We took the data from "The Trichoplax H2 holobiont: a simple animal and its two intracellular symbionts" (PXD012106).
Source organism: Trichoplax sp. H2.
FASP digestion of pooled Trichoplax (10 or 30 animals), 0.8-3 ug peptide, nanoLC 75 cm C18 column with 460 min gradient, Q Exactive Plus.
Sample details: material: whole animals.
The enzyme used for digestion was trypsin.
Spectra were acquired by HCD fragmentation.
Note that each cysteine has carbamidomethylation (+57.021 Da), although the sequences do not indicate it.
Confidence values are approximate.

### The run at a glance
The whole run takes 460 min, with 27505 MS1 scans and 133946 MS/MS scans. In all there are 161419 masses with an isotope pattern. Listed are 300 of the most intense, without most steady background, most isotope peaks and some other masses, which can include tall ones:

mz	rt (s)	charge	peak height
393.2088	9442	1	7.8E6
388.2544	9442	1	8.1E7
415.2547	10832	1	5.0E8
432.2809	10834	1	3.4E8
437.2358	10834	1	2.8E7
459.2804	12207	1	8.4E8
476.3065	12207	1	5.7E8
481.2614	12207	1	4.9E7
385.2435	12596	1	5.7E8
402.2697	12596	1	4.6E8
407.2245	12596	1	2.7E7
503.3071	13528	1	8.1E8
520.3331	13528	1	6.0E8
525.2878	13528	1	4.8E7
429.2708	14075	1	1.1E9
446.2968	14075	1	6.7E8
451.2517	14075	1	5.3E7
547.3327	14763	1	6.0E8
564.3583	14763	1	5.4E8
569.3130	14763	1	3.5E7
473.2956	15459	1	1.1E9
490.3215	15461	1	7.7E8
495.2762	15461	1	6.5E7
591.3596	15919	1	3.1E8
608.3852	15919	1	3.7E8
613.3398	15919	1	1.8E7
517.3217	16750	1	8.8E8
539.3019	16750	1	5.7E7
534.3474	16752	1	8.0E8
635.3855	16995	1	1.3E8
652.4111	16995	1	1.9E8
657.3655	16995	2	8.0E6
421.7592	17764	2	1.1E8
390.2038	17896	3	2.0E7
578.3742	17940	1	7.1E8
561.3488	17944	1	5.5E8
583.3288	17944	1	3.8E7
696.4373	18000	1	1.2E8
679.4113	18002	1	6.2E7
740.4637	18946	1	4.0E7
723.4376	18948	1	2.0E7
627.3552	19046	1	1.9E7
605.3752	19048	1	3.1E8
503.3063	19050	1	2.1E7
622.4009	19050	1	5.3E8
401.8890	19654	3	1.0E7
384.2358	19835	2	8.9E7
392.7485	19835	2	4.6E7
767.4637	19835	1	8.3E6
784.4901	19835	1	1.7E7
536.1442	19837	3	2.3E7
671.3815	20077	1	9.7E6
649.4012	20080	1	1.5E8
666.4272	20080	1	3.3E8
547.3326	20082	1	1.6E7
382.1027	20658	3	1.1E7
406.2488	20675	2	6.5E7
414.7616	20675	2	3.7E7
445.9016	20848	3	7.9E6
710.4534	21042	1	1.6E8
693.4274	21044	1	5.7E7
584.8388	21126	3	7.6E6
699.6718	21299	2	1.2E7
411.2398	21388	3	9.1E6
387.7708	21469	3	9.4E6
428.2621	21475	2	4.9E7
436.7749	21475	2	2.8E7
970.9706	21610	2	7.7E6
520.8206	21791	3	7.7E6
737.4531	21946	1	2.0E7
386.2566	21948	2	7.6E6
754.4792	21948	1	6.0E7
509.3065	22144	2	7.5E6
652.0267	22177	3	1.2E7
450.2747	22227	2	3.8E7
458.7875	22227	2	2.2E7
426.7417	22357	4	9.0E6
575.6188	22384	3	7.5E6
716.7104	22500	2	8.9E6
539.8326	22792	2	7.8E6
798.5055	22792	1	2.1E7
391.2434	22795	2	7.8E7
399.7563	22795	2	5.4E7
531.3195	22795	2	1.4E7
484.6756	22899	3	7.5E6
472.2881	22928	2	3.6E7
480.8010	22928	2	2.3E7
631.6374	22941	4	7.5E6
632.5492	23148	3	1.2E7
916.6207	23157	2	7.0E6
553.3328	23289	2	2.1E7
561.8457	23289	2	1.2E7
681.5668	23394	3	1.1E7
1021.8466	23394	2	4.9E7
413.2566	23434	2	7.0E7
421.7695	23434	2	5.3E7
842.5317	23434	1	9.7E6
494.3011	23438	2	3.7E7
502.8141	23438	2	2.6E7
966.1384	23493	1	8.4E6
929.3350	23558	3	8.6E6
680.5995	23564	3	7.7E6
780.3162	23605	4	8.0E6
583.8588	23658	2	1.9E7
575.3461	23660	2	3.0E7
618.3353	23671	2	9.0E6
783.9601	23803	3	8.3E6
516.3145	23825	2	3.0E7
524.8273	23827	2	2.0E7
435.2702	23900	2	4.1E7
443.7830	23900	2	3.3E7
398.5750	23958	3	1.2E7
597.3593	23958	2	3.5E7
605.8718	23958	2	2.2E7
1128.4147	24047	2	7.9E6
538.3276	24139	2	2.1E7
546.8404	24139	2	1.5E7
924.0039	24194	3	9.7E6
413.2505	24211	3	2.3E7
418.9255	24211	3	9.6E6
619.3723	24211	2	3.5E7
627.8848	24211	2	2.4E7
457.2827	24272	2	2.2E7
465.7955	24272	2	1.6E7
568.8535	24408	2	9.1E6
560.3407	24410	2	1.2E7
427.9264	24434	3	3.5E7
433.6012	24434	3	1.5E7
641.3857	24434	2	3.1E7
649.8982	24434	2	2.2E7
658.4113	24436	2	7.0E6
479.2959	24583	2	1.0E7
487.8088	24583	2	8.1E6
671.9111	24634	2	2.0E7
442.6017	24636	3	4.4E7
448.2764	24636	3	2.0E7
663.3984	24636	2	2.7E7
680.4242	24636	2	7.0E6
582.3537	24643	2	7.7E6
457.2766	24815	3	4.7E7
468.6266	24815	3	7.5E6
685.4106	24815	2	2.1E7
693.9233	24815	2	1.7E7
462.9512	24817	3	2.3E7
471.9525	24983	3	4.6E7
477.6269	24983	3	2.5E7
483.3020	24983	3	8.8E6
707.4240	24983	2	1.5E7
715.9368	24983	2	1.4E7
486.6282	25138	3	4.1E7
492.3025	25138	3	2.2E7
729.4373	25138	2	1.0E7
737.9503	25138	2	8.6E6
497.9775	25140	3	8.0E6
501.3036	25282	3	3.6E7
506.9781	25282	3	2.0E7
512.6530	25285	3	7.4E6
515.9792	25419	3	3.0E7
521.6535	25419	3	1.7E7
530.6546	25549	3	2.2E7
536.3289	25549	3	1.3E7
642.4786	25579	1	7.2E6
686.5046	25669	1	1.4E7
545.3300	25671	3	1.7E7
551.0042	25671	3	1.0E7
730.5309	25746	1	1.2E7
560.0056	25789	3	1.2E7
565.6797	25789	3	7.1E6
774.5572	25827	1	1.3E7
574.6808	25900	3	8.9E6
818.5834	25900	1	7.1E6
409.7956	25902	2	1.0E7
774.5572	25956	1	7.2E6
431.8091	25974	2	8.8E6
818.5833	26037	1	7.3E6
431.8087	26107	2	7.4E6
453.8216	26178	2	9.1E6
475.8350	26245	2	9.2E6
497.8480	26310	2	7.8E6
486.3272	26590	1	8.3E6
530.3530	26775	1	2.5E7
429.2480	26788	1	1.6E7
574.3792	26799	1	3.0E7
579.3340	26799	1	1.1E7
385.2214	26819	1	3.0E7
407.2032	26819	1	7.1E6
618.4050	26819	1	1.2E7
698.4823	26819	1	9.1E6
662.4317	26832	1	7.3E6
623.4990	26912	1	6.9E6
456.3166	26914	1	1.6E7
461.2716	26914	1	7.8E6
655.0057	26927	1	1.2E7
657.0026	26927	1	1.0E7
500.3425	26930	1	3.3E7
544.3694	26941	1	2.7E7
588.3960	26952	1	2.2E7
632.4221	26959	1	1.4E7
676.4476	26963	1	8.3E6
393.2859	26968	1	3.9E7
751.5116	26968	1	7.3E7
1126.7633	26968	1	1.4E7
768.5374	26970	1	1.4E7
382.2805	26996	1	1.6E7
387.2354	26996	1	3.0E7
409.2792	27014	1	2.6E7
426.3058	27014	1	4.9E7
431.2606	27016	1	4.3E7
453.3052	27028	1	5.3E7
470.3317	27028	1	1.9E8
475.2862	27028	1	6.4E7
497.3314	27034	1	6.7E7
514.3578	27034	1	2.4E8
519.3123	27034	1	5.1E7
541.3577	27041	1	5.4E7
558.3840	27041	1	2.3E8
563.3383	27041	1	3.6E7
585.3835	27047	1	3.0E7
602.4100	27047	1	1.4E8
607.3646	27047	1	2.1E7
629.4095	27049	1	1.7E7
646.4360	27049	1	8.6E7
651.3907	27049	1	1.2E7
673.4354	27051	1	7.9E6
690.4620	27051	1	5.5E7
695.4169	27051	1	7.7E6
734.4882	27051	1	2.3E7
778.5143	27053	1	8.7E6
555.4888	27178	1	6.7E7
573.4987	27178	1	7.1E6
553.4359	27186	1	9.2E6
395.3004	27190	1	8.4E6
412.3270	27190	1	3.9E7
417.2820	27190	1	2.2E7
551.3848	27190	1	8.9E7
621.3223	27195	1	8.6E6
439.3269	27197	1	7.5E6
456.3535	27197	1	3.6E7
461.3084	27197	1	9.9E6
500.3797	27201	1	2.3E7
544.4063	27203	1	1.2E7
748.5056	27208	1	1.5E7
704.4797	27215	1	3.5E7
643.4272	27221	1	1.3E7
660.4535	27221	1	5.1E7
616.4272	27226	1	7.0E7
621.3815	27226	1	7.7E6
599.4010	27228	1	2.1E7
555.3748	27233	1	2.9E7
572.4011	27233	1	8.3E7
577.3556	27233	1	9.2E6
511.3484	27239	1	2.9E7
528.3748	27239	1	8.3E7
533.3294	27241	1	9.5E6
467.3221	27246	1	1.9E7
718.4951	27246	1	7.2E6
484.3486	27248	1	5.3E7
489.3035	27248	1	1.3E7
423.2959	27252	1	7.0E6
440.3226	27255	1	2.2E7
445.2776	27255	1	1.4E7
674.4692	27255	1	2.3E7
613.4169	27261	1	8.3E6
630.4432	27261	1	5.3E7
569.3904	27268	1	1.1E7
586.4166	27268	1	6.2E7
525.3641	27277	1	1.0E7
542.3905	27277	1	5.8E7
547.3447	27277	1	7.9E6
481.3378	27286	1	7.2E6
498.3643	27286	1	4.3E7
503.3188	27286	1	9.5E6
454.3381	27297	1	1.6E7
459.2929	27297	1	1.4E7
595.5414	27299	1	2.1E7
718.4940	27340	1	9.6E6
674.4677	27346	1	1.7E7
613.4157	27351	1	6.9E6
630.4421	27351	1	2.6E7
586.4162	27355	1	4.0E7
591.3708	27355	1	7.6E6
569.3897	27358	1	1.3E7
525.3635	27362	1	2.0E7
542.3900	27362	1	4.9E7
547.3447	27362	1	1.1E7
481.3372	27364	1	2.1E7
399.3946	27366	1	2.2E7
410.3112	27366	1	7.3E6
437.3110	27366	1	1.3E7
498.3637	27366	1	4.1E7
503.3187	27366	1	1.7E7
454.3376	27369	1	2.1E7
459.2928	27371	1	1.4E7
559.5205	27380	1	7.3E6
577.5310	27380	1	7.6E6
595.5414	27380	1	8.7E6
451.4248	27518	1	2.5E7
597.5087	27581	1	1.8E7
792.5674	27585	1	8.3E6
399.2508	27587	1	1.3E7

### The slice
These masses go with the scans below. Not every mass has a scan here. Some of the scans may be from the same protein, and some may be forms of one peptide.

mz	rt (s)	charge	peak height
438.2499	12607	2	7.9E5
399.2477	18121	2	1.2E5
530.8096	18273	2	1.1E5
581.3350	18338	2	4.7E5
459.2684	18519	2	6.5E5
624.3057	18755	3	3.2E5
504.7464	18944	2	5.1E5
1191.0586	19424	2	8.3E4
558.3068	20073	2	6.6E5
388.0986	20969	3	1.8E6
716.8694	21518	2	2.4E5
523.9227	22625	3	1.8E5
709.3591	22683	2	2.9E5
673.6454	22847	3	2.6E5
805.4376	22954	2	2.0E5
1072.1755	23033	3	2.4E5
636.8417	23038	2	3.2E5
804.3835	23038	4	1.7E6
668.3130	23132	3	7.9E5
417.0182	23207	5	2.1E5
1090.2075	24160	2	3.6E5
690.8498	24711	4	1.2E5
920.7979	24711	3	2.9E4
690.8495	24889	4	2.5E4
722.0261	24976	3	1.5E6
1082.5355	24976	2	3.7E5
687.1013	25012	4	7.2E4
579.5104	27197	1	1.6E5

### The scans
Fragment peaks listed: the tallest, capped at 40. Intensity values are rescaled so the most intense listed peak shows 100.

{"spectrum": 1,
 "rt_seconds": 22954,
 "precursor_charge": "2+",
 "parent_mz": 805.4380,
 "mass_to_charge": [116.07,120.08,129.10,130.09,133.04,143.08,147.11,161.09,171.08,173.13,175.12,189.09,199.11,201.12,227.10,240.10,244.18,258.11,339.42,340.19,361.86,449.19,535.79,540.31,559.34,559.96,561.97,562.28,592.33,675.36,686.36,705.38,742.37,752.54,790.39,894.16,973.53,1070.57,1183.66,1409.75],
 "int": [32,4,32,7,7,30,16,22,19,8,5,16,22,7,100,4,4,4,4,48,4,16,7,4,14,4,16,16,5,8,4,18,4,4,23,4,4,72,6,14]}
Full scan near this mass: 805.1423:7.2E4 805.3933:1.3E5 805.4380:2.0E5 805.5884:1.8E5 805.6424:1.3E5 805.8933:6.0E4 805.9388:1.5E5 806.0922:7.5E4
Labelled peaks: 147.11 (y(1) +K) | 559.34 (y(5)) | 973.53 (y(9)) | 1070.57 (y(10) +P) | 535.79 (y(10)++) | 1183.66 (y(11) +L) | 592.33 (y(11)++) | 1409.75 (y(13) +PE) | 705.38 (y(13)++) | 201.12 (b(2) +VT) | 540.31 (b(5) +PEL) | 129.10 (y(1)-H2O) | 130.09 (y(1)-NH3) | 173.13 (a(2)) | 340.19 (int. PEL)
Interpretation: VTPELPGLEDLGIEK, 0.90

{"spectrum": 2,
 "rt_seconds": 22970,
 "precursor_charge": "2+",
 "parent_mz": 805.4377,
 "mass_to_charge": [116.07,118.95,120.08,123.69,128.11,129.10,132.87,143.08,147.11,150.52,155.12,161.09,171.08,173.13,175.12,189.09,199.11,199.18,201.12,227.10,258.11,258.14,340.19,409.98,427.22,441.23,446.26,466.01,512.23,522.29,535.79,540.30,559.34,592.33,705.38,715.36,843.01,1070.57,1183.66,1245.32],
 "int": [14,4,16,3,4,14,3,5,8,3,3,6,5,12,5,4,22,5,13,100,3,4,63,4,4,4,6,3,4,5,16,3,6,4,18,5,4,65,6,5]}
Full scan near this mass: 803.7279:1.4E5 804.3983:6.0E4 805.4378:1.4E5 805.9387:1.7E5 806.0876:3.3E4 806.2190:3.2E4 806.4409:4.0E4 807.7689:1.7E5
Same precursor as scan 1 and at about the same time. The peaks in common include that scan's b(5), y(1), y(5), y(10), y(10)++, y(11), y(11)++ and y(13)++.
Labelled peaks: 147.11 (y(1) +K) | 446.26 (y(4) +GIE) | 559.34 (y(5) +L) | 1070.57 (y(10)) | 535.79 (y(10)++) | 1183.66 (y(11) +L) | 592.33 (y(11)++) | 705.38 (y(13)++ +PE) | 201.12 (b(2) +VT) | 427.22 (b(4) +PE) | 540.30 (b(5) +L) | 129.10 (y(1)-H2O) | 258.14 (y(2)-H2O) | 522.29 (b(5)-H2O) | 173.13 (a(2)) | 340.19 (int. PEL) | 441.23 (int. TPEL) | 512.23 (int. PGLED)
Interpretation: VTPELPGLEDLGIEK, 0.90

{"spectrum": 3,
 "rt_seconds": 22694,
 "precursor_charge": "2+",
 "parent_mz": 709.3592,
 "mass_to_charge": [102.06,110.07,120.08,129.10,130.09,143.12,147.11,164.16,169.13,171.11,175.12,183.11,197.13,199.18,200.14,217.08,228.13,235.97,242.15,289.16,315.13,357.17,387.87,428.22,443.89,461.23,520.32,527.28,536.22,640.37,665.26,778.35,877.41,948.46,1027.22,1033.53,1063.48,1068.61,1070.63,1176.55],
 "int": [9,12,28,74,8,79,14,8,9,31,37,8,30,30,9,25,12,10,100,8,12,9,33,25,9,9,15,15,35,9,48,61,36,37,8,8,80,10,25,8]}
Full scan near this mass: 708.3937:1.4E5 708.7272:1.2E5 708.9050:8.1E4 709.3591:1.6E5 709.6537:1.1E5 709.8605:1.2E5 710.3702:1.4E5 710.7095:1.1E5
Labelled peaks: 175.12 (y(1) +R) | 289.16 (y(2) +N) | 536.22 (y(4) +SC) | 665.26 (y(5) +E) | 778.35 (y(6) +L) | 877.41 (y(7) +V) | 948.46 (y(8) +A) | 1063.48 (y(9) +D) | 1176.55 (y(10) +I) | 242.15 (b(3) +GAL) | 640.37 (b(7)) | 143.12 (int. AV-CO) | 171.11 (int. AV) | 217.08 (int. ES) | 102.06 (E immonium)
Interpretation: GALIDAVLESCNR, 0.99

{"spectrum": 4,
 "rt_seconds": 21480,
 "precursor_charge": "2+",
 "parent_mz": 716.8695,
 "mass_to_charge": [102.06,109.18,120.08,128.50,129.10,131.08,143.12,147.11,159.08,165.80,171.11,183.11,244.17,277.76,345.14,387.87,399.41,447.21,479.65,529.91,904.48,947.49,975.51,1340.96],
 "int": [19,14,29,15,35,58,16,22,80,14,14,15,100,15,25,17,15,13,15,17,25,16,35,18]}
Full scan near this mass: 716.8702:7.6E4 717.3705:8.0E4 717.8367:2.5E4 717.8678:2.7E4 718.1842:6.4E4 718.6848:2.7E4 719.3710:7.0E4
Labelled peaks: 147.11 (y(1) +K) | 244.17 (y(2) +P) | 904.48 (y(8)) | 975.51 (y(9) +A) | 159.08 (b(2) +SA) | 345.14 (b(4) +EG) | 129.10 (y(1)-H2O) | 131.08 (a(2)) | 143.12 (int. GI-CO) | 171.11 (int. GI) | 102.06 (E immonium) | 120.08 (F immonium)
Interpretation: SAEGIAVDEFGLPK, 0.90

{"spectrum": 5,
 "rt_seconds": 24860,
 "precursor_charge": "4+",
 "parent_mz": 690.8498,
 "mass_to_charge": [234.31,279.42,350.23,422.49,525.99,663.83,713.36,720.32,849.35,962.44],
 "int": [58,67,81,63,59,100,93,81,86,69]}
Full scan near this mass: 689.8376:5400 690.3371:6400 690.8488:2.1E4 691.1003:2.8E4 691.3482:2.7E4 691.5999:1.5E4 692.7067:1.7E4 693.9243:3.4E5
Labelled peaks: 720.32 (y(7)) | 849.35 (y(8) +E) | 962.44 (y(9) +I) | 663.83 (b(12)++) | 713.36 (b(13)++ +V)
Interpretation: AHM(+15.99)LKTEDIAEAVIFLIEDESNAGK, 0.60

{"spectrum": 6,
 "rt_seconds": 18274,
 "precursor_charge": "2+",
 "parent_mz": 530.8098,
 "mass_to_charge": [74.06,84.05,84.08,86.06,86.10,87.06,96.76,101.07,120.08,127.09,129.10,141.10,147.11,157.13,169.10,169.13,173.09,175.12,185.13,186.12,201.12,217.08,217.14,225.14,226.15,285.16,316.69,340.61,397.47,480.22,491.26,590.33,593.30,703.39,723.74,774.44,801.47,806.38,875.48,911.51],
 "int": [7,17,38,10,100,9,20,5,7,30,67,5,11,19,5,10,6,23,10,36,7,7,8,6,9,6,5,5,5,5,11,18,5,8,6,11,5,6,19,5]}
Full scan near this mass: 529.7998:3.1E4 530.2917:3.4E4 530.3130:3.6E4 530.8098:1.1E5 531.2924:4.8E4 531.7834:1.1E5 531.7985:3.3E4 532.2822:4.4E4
Labelled peaks: 175.12 (y(1) +R) | 491.26 (y(5)) | 590.33 (y(6) +V) | 774.44 (y(8) +AI) | 875.48 (y(9) +T) | 186.12 (b(2) +GK) | 169.10 (b(2)-NH3) | 74.06 (T immonium) | 84.08 (K-NH3 immonium) | 86.10 (L/I immonium)
Interpretation: GKTAIVTGSAR, 0.99

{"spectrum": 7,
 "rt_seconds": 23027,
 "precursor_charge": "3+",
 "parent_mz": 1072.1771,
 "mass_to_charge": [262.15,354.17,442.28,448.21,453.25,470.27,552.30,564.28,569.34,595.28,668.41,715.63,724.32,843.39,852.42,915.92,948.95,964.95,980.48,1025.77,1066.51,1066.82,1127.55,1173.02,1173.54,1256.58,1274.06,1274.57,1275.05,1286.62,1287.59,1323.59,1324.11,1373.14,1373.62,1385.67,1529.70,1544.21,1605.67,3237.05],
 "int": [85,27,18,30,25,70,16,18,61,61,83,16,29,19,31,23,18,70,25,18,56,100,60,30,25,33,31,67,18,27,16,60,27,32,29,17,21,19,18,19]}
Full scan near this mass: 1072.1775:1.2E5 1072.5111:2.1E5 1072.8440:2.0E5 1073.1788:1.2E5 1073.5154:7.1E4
Labelled peaks: 262.15 (y(2) +SR) | 448.21 (y(4) +GE) | 595.28 (y(5) +F) | 724.32 (y(6) +E) | 852.42 (y(7) +K) | 980.48 (y(8) +Q) | 1127.55 (y(9) +F) | 564.28 (y(9)++) | 1256.58 (y(10) +E) | 1529.70 (y(13) +TTA) | 964.95 (y(17)++) | 1173.02 (y(21)++) | 1274.06 (y(23)++ +SD) | 1323.59 (y(24)++ +V) | 1373.14 (y(25)++ +V) | 470.27 (b(5)) | 569.34 (b(6) +V) | 668.41 (b(7) +V) | 1286.62 (b(13)) | 1385.67 (b(14) +V) | 843.39 (b(17)++ +GNE) | 354.17 (b(4)-NH3) | 453.25 (b(5)-NH3) | 552.30 (b(6)-NH3) | 1173.54 (b(23)-NH3++) | 442.28 (a(5)) | 1066.51 (precursor-NH3+++) | 1274.57 (y(23)++ M+1)
Interpretation: KGANVVVSDTAEDVGNETTAEFQKEFGESR, 0.99

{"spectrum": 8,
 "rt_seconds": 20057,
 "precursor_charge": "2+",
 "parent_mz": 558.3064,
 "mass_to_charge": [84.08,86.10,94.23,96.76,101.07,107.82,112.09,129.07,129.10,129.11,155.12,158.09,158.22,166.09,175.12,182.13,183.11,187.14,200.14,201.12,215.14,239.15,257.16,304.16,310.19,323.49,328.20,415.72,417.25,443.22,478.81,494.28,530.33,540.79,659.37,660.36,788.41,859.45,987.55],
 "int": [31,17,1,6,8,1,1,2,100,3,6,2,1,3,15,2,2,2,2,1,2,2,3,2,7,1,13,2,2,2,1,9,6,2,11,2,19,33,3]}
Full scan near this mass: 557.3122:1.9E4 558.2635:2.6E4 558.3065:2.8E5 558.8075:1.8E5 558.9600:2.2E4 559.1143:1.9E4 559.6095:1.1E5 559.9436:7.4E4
Labelled peaks: 175.12 (y(1) +R) | 304.16 (y(2) +E) | 417.25 (y(3) +L) | 530.33 (y(4) +I) | 659.37 (y(5) +E) | 788.41 (y(6) +E) | 859.45 (y(7) +A) | 987.55 (y(8) +K) | 494.28 (y(8)++) | 129.07 (b(2) +GA) | 257.16 (b(3) +K) | 328.20 (b(4) +A) | 158.09 (y(1)-NH3) | 239.15 (b(3)-H2O) | 310.19 (b(4)-H2O) | 101.07 (a(2)) | 200.14 (int. AK) | 443.22 (int. AEEI) | 84.08 (K-NH3 immonium) | 86.10 (L/I immonium) | 112.09 (R-NH3 immonium) | 129.11 (R immonium)
Interpretation: GAKAEEILER, 0.99

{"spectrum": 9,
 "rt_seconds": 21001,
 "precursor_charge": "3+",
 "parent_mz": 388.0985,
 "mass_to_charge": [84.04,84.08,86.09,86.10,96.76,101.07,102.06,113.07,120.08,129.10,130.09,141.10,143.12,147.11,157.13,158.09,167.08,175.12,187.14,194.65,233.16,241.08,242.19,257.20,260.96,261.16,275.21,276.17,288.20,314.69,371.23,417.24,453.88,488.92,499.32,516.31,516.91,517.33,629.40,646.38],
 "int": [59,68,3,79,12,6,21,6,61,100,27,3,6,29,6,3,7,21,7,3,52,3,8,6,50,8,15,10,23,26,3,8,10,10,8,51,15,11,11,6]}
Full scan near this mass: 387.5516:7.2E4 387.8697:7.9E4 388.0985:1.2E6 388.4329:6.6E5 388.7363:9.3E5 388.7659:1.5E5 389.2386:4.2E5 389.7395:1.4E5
Labelled peaks: -
Interpretation: not identified

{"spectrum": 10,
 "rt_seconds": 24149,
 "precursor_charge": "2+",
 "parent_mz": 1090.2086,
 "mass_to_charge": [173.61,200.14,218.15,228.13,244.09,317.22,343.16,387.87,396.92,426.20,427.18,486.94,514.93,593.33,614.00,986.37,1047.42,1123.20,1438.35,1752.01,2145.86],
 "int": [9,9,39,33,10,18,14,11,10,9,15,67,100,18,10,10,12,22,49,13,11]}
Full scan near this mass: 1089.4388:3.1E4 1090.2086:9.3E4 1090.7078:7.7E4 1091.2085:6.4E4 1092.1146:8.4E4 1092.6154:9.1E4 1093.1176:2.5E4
Labelled peaks: -
Interpretation: no reliable match

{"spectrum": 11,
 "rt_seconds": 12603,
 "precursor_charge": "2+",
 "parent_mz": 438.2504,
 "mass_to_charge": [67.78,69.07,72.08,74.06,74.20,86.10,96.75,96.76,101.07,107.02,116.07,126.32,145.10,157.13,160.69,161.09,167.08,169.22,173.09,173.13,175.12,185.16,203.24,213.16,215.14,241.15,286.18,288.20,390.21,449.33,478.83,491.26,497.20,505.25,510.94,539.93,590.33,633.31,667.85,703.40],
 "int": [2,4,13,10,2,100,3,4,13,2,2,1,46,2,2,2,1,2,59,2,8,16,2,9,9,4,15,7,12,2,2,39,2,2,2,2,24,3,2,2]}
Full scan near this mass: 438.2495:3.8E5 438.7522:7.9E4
Against scan 6, the neutral mass is about 185.12 Da lighter. The peaks in common include scan 6's y(1), y(5) and y(6).
Labelled peaks: 175.12 (y(1) +R) | 390.21 (y(4) +GSA) | 491.26 (y(5) +T) | 590.33 (y(6) +V) | 703.40 (y(7) +I) | 173.09 (b(2) +TA) | 286.18 (b(3) +I) | 74.06 (a(1)) | 145.10 (a(2)) | 185.16 (int. IV-CO) | 213.16 (int. IV) | 72.08 (V immonium) | 86.10 (L/I immonium)
Interpretation: TAIVTGSAR, 0.95

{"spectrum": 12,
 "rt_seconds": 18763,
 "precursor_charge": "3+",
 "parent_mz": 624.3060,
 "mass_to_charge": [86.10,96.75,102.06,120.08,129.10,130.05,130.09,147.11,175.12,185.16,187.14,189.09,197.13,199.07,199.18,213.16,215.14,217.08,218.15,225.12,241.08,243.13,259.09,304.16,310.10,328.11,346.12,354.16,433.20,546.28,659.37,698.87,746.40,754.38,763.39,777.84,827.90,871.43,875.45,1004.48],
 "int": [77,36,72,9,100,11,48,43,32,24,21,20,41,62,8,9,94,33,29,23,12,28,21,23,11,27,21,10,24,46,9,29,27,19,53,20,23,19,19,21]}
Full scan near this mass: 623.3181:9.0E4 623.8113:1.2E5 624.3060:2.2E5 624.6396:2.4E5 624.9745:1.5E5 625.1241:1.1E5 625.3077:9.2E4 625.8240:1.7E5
Labelled peaks: 147.11 (y(1) +K) | 218.15 (y(2) +A) | 698.87 (y(12)++) | 763.39 (y(13)++ +E) | 871.43 (y(15)++ +SE) | 130.05 (b(1) +(+42.01)-S) | 217.08 (b(2) +S) | 346.12 (b(3) +E) | 129.10 (y(1)-H2O) | 130.09 (y(1)-NH3) | 754.38 (y(13)-H2O++) | 199.07 (b(2)-H2O) | 328.11 (b(3)-H2O) | 102.06 (a(1)) | 189.09 (a(2)) | 241.08 (int. EE-H2O) | 259.09 (int. EE) | 120.08 (F immonium)
Interpretation: (+42.01)-SSEESTKTFTREEVAK, 0.90

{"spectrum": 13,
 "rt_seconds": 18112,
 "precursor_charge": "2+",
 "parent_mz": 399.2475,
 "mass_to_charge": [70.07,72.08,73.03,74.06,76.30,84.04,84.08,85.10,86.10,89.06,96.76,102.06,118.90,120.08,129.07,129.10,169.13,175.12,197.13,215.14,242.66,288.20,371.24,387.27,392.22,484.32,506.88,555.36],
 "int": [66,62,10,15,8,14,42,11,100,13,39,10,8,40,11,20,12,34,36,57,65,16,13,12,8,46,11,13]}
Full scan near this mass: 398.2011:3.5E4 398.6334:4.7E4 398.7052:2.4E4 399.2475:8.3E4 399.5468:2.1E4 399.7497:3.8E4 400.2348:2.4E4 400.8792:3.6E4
Labelled peaks: 175.12 (y(1) +R) | 288.20 (y(2) +I) | 387.27 (y(3) +V) | 484.32 (y(4) +P) | 242.66 (y(4)++) | 555.36 (y(5) +A) | 102.06 (a(1)) | 215.14 (a(2)) | 169.13 (int. PV-CO) | 197.13 (int. PV) | 70.07 (P immonium) | 72.08 (V immonium) | 84.04 (E-H2O immonium) | 86.10 (L/I immonium)
Interpretation: EIAPVIR, 0.90

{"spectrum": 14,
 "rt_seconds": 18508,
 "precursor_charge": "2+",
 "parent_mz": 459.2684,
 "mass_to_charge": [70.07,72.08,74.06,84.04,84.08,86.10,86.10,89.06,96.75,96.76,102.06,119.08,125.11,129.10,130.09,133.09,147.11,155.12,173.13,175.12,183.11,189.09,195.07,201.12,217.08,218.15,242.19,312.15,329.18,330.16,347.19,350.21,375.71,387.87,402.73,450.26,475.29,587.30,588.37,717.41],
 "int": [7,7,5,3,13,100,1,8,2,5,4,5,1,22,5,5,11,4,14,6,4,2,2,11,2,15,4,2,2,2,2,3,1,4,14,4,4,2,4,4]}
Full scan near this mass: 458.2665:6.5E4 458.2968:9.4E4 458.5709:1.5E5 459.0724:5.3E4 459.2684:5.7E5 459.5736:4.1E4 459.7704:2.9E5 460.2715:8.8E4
Labelled peaks: 147.11 (y(1) +K) | 218.15 (y(2) +A) | 588.37 (y(5) +ELK) | 717.41 (y(6) +E) | 402.73 (y(7)++ +S) | 201.12 (b(2) +IS) | 330.16 (b(3) +E) | 129.10 (y(1)-H2O) | 130.09 (y(1)-NH3) | 350.21 (y(6)-H2O++) | 183.11 (b(2)-H2O) | 312.15 (b(3)-H2O) | 173.13 (a(2)) | 450.26 (precursor-H2O++) | 189.09 (int. SE-CO) | 217.08 (int. SE) | 242.19 (int. LK) | 84.04 (E-H2O immonium) | 84.08 (K-NH3 immonium) | 86.10 (L/I immonium) | 102.06 (E immonium)
Interpretation: ISEELKAK, 0.80

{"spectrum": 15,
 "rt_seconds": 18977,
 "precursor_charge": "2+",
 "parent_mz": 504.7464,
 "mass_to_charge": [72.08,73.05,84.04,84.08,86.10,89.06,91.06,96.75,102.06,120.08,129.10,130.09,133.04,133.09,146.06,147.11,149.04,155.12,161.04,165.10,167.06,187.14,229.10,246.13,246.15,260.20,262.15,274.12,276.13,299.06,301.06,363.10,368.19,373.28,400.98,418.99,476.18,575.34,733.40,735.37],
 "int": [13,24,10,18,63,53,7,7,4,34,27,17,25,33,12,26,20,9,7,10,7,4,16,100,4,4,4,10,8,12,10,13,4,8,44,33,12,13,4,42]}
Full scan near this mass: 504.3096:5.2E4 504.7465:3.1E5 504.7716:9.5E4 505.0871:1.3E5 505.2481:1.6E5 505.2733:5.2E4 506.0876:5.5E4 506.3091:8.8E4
Labelled peaks: 147.11 (y(1) +K) | 260.20 (y(2) +L) | 373.28 (y(3) +L) | 575.34 (y(5) +SD) | 735.37 (y(6) +C) | 368.19 (y(6)++) | 274.12 (b(2) +CI) | 129.10 (y(1)-H2O) | 130.09 (y(1)-NH3) | 133.04 (a(1)) | 246.13 (a(2)) | 363.10 (int. CSD) | 476.18 (int. ICSD) | 84.08 (K-NH3 immonium) | 86.10 (L/I immonium)
Interpretation: CICSDLLK, 0.99

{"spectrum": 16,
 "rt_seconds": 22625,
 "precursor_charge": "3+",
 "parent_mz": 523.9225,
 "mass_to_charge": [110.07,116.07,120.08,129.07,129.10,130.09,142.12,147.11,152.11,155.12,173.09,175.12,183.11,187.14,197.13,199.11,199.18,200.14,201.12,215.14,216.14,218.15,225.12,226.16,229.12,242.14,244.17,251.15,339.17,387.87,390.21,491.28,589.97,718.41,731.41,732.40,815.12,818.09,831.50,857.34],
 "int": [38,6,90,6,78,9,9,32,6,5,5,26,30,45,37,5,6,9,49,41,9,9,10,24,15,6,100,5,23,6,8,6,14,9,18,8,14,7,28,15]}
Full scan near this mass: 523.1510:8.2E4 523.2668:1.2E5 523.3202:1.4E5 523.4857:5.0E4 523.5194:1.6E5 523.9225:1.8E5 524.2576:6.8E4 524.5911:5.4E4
Labelled peaks: -
Interpretation: unassigned

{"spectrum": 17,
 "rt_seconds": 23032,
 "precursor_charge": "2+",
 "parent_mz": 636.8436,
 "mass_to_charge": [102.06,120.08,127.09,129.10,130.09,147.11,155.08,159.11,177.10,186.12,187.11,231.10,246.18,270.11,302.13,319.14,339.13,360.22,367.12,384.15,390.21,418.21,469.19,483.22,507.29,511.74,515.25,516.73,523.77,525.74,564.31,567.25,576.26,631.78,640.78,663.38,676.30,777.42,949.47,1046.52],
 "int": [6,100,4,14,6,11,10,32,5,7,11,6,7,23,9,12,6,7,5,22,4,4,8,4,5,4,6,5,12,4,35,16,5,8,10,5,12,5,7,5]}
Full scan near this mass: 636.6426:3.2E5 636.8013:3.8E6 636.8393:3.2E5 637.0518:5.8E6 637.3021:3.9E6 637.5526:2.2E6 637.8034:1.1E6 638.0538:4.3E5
Labelled peaks: -
Interpretation: unidentified
Seems to contain ions of: SVEMHHESLTEAFPGDNVGFNVK (4+, m/z 636.80): 147.11 (y(1)) | 187.11 (b(2)) | 246.18 (y(2)) | 360.22 (y(3)) | 507.29 (y(4)) | 564.31 (y(5)) | 663.38 (y(6)) | 777.42 (y(7)) | 949.47 (y(9)) | 1046.52 (y(10))

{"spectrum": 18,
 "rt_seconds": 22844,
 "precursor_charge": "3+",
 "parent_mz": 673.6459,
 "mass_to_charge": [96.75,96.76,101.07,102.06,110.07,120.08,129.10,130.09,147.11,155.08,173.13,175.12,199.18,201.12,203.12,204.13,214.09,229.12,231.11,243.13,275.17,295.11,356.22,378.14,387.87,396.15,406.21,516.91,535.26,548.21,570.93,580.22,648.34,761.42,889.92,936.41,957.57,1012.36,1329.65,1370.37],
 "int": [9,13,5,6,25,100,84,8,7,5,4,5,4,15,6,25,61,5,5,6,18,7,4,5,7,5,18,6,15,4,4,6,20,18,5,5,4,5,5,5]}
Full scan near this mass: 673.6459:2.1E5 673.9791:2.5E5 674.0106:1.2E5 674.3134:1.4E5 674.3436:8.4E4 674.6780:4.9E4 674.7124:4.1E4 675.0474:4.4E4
Labelled peaks: 147.11 (y(1) +K) | 204.13 (y(2) +G) | 275.17 (y(3) +A) | 406.21 (y(4) +M) | 535.26 (y(5) +E) | 648.34 (y(6) +L) | 761.42 (y(7) +L) | 1329.65 (y(13)) | 295.11 (b(2) +FM(+15.99)) | 580.22 (b(10)++) | 129.10 (y(1)-H2O) | 130.09 (y(1)-NH3) | 231.11 (b(2)-CH4SO) | 155.08 (int. PG) | 201.12 (int. EV-CO) | 229.12 (int. EV) | 243.13 (int. LE) | 356.22 (int. LLE) | 378.14 (int. EEH-H2O) | 396.15 (int. EEH) | 102.06 (E immonium) | 110.07 (H immonium) | 120.08 (F immonium)
Interpretation: FM(+15.99)EEHPGGEEVLLEMAGK, 0.99

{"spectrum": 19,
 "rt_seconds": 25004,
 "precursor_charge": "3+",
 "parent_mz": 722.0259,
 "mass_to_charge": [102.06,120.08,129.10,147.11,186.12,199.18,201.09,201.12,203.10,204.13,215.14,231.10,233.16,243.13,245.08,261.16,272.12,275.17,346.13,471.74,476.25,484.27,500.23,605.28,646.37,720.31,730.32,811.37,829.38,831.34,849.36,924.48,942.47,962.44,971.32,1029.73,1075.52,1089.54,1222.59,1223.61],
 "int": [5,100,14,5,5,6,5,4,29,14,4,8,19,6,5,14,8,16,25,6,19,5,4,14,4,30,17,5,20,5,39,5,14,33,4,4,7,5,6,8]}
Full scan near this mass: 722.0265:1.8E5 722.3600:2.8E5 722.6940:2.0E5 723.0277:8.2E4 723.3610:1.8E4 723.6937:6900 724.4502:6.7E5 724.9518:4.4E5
Labelled peaks: 147.11 (y(1) +K) | 204.13 (y(2) +G) | 275.17 (y(3) +A) | 476.25 (y(5) +SN) | 605.28 (y(6) +E) | 720.31 (y(7) +D) | 849.36 (y(8) +E) | 962.44 (y(9) +I) | 1075.52 (y(10) +L) | 1222.59 (y(11) +F) | 231.10 (b(2) +TE) | 346.13 (b(3) +D) | 730.32 (b(7)) | 829.38 (b(8) +V) | 942.47 (b(9) +I) | 1089.54 (b(10) +F) | 129.10 (y(1)-H2O) | 186.12 (y(2)-H2O) | 831.34 (y(8)-H2O) | 811.37 (b(8)-H2O) | 203.10 (a(2)) | 201.09 (int. AE) | 233.16 (int. IF-CO) | 243.13 (int. IE) | 245.08 (int. ED) | 261.16 (int. IF) | 272.12 (int. AEA) | 102.06 (E immonium) | 120.08 (F immonium)
Interpretation: TEDIAEAVIFLIEDESNAGK, 0.99

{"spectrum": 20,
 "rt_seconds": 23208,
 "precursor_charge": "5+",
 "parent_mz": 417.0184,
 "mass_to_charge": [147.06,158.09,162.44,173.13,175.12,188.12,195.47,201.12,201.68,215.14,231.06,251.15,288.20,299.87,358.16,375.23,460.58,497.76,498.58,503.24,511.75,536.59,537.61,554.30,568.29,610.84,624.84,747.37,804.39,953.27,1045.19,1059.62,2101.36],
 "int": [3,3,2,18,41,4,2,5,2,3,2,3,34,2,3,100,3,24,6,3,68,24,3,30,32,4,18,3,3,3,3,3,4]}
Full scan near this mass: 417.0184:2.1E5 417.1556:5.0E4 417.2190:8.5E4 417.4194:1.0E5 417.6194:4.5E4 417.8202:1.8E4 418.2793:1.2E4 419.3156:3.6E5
Labelled peaks: 175.12 (y(1) +R) | 288.20 (y(2) +L) | 375.23 (y(3) +S) | 188.12 (y(3)++) | 511.75 (b(9)++) | 568.29 (b(10)++ +I) | 624.84 (b(11)++ +L) | 804.39 (b(14)++ +EDD) | 536.59 (b(14)+++) | 158.09 (y(1)-NH3) | 503.24 (b(9)-NH3++) | 173.13 (int. SL-CO) | 201.12 (int. SL) | 231.06 (int. DD) | 251.15 (int. LH)
Interpretation: GGKEEDRLHILEDDVSLR, 0.90

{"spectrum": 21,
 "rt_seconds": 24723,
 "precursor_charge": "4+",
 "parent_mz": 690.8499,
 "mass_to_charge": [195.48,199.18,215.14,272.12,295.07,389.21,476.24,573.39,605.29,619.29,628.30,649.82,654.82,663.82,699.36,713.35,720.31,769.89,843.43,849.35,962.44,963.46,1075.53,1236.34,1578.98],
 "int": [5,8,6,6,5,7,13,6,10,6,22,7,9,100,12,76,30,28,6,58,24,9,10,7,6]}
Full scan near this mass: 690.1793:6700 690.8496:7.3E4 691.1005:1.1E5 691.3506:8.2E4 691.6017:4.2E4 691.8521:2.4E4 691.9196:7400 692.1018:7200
Against scan 19, this peptide measures about 596.31 Da heavier. Recurring here: that scan's y(5), y(6), y(7), y(8), y(9) and y(10).
Labelled peaks: 389.21 (y(4)) | 476.24 (y(5) +S) | 605.29 (y(6) +E) | 720.31 (y(7) +D) | 849.35 (y(8) +E) | 962.44 (y(9) +I) | 1075.53 (y(10) +L) | 628.30 (b(11)++) | 663.82 (b(12)++ +A) | 713.35 (b(13)++ +V) | 769.89 (b(14)++ +I) | 843.43 (b(15)++ +F) | 619.29 (b(11)-H2O++) | 654.82 (b(12)-H2O++) | 272.12 (int. AEA)
Interpretation: AHM(+15.99)LKTEDIAEAVIFLIEDESNAGK, 0.90

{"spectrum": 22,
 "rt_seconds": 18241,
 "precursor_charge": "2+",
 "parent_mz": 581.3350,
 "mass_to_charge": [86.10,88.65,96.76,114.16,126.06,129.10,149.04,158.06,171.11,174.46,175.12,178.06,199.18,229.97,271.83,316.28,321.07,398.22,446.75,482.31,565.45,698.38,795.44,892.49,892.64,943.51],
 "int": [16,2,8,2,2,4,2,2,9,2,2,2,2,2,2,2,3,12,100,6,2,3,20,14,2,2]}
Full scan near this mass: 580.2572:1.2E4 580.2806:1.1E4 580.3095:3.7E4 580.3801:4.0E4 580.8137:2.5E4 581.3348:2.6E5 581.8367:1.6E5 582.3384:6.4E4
Labelled peaks: 175.12 (y(1) +R) | 482.31 (y(4) +PLP) | 698.38 (y(6) +SE) | 795.44 (y(7) +P) | 398.22 (y(7)++) | 892.49 (y(8) +P) | 446.75 (y(8)++) | 171.11 (b(2) +IG) | 86.10 (L/I immonium)
Interpretation: IGVPPSEPLPR, 0.99

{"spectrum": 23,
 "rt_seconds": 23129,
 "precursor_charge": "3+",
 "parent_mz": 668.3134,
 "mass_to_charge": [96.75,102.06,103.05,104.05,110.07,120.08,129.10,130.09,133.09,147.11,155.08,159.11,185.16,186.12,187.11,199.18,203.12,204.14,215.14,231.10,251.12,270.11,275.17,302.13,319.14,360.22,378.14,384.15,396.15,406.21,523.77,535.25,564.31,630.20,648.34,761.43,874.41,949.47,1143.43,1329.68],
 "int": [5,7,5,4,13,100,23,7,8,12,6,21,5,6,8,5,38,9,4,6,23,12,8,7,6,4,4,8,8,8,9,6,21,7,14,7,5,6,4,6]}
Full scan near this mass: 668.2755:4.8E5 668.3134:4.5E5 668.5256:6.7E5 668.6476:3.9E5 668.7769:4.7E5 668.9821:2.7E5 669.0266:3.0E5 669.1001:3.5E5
Against scan 18, the neutral mass is about 16.00 Da lighter. Shared peaks include scan 18's y(1), y(2), y(3), y(4), y(5), y(6), y(7) and y(13).
Labelled peaks: 147.11 (y(1) +K) | 204.14 (y(2) +G) | 275.17 (y(3) +A) | 406.21 (y(4) +M) | 535.25 (y(5) +E) | 648.34 (y(6) +L) | 761.43 (y(7) +L) | 1329.68 (y(13)) | 1143.43 (b(10)) | 129.10 (y(1)-H2O) | 130.09 (y(1)-NH3) | 186.12 (y(2)-H2O) | 187.11 (y(2)-NH3) | 251.12 (a(2)) | 155.08 (int. PG) | 378.14 (int. EEH-H2O) | 396.15 (int. EEH) | 102.06 (E immonium) | 104.05 (M immonium) | 110.07 (H immonium) | 120.08 (F immonium)
Interpretation: FMEEHPGGEEVLLEMAGK, 0.99

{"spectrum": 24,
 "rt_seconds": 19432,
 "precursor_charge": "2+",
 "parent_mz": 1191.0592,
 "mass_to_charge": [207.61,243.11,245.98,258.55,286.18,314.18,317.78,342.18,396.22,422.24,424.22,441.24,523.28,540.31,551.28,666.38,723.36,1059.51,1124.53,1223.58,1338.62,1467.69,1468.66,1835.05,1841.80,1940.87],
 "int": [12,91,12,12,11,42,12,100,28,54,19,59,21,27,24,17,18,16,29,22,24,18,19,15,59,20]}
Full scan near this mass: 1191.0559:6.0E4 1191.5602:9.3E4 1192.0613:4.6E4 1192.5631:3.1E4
Labelled peaks: 422.24 (y(3) +FQK) | 551.28 (y(4) +E) | 723.36 (y(6) +TA) | 1124.53 (y(10)) | 1223.58 (y(11) +V) | 1338.62 (y(12) +D) | 1841.80 (y(17)) | 1940.87 (y(18) +V) | 243.11 (b(3) +GAN) | 342.18 (b(4) +V) | 441.24 (b(5) +V) | 540.31 (b(6) +V) | 424.22 (b(5)-NH3) | 523.28 (b(6)-NH3) | 314.18 (a(4)) | 286.18 (int. VVS)
Interpretation: GANVVVSDTAEDVGNETTAEFQK, 0.99

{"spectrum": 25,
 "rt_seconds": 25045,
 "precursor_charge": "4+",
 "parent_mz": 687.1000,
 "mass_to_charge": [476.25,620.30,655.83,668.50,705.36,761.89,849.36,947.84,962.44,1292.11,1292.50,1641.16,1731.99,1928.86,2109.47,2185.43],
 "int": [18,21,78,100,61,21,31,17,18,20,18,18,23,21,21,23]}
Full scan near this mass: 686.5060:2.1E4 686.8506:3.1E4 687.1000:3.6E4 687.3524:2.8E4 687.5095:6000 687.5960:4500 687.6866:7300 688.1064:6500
Labelled peaks: 476.25 (y(5)) | 849.36 (y(8) +EDE) | 962.44 (y(9) +I) | 620.30 (b(11)++) | 655.83 (b(12)++ +A) | 705.36 (b(13)++ +V) | 761.89 (b(14)++ +I)
Interpretation: AHMLKTEDIAEAVIFLIEDESNAGK via the M+1 peak, 0.90

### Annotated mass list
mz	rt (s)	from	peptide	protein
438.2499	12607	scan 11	TAIVTGSAR	15-hydroxyprostaglandin dehydrogenase [NAD(+)] (B3RVY5)
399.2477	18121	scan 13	EIAPVIR	Pyrroline-5-carboxylate reductase (B3S202)
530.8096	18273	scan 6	GKTAIVTGSAR	15-hydroxyprostaglandin dehydrogenase [NAD(+)] (B3RVY5)
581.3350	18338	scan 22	IGVPPSEPLPR	Expressed protein (B3S3A2)
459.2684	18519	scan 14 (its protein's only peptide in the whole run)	ISEELKAK (uncertain)	NAD(+) ADP-ribosyltransferase (B3SBT2), if the peptide is right (rests on one peptide)
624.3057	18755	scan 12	(+42.01)-SSEESTKTFTREEVAK	Cytochrome b5 (B3S6U7)
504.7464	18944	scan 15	CICSDLLK	15-hydroxyprostaglandin dehydrogenase [NAD(+)] (B3RVY5)
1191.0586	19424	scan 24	GANVVVSDTAEDVGNETTAEFQK	15-hydroxyprostaglandin dehydrogenase [NAD(+)] (B3RVY5)
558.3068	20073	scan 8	GAKAEEILER	Ribosomal protein L11 (B3SDH7)
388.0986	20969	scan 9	unknown	-
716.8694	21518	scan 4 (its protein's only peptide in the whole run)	SAEGIAVDEFGLPK	Charged multivesicular body protein 5 (B3S8N7) (rests on one peptide)
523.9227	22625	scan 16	unknown	-
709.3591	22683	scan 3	GALIDAVLESCNR	Pyrroline-5-carboxylate reductase (B3S202)
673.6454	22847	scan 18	FM(+15.99)EEHPGGEEVLLEMAGK	Cytochrome b5 (B3S6U7)
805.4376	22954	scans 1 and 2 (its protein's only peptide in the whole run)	VTPELPGLEDLGIEK	NADH dehydrogenase [ubiquinone] 1 alpha subcomplex subunit 9, mitochondrial (B3RLB8) (rests on one peptide)
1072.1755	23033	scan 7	KGANVVVSDTAEDVGNETTAEFQKEFGESR	15-hydroxyprostaglandin dehydrogenase [NAD(+)] (B3RVY5)
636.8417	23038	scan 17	unknown	-
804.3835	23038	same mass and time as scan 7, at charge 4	KGANVVVSDTAEDVGNETTAEFQKEFGESR	15-hydroxyprostaglandin dehydrogenase [NAD(+)] (B3RVY5)
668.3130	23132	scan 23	FMEEHPGGEEVLLEMAGK	Cytochrome b5 (B3S6U7)
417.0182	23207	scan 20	GGKEEDRLHILEDDVSLR	Expressed protein (B3S3A2)
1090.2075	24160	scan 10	unknown	-
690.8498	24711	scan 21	AHM(+15.99)LKTEDIAEAVIFLIEDESNAGK	15-hydroxyprostaglandin dehydrogenase [NAD(+)] (B3RVY5)
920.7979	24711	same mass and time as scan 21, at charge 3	AHM(+15.99)LKTEDIAEAVIFLIEDESNAGK	15-hydroxyprostaglandin dehydrogenase [NAD(+)] (B3RVY5)
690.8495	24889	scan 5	AHM(+15.99)LKTEDIAEAVIFLIEDESNAGK (uncertain)	15-hydroxyprostaglandin dehydrogenase [NAD(+)] (B3RVY5), if the peptide is right
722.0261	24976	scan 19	TEDIAEAVIFLIEDESNAGK	15-hydroxyprostaglandin dehydrogenase [NAD(+)] (B3RVY5)
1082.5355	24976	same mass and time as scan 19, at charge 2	TEDIAEAVIFLIEDESNAGK	15-hydroxyprostaglandin dehydrogenase [NAD(+)] (B3RVY5)
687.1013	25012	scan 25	AHMLKTEDIAEAVIFLIEDESNAGK via the M+1 peak	15-hydroxyprostaglandin dehydrogenase [NAD(+)] (B3RVY5)
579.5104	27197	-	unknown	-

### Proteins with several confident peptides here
- Scans 3 and 13: 2 peptides of Pyrroline-5-carboxylate reductase (TRIADDRAFT_27568, B3S202, Trichoplax adhaerens). These scans cover residues 81-87 and 249-261 of its 267 residues.
- Scans 6, 7, 11, 15, 19, 21, 24 and 25: 7 peptides of 15-hydroxyprostaglandin dehydrogenase [NAD(+)] (TRIADDRAFT_37607, B3RVY5, Trichoplax adhaerens). These scans cover residues 7-17, 22-59 and 212-236 of its 257 residues. Scan 5 may belong here too.
- Scans 12, 18 and 23: 2 peptides of Cytochrome b5 (TRIADDRAFT_38183, B3S6U7, Trichoplax adhaerens). These scans cover residues 2-17 and 38-55 of its 132 residues.
- Scans 20 and 22: 2 peptides of Expressed protein (TRIADDRAFT_64122, B3S3A2, Trichoplax adhaerens). These scans cover residues 38-66 of its 300 residues.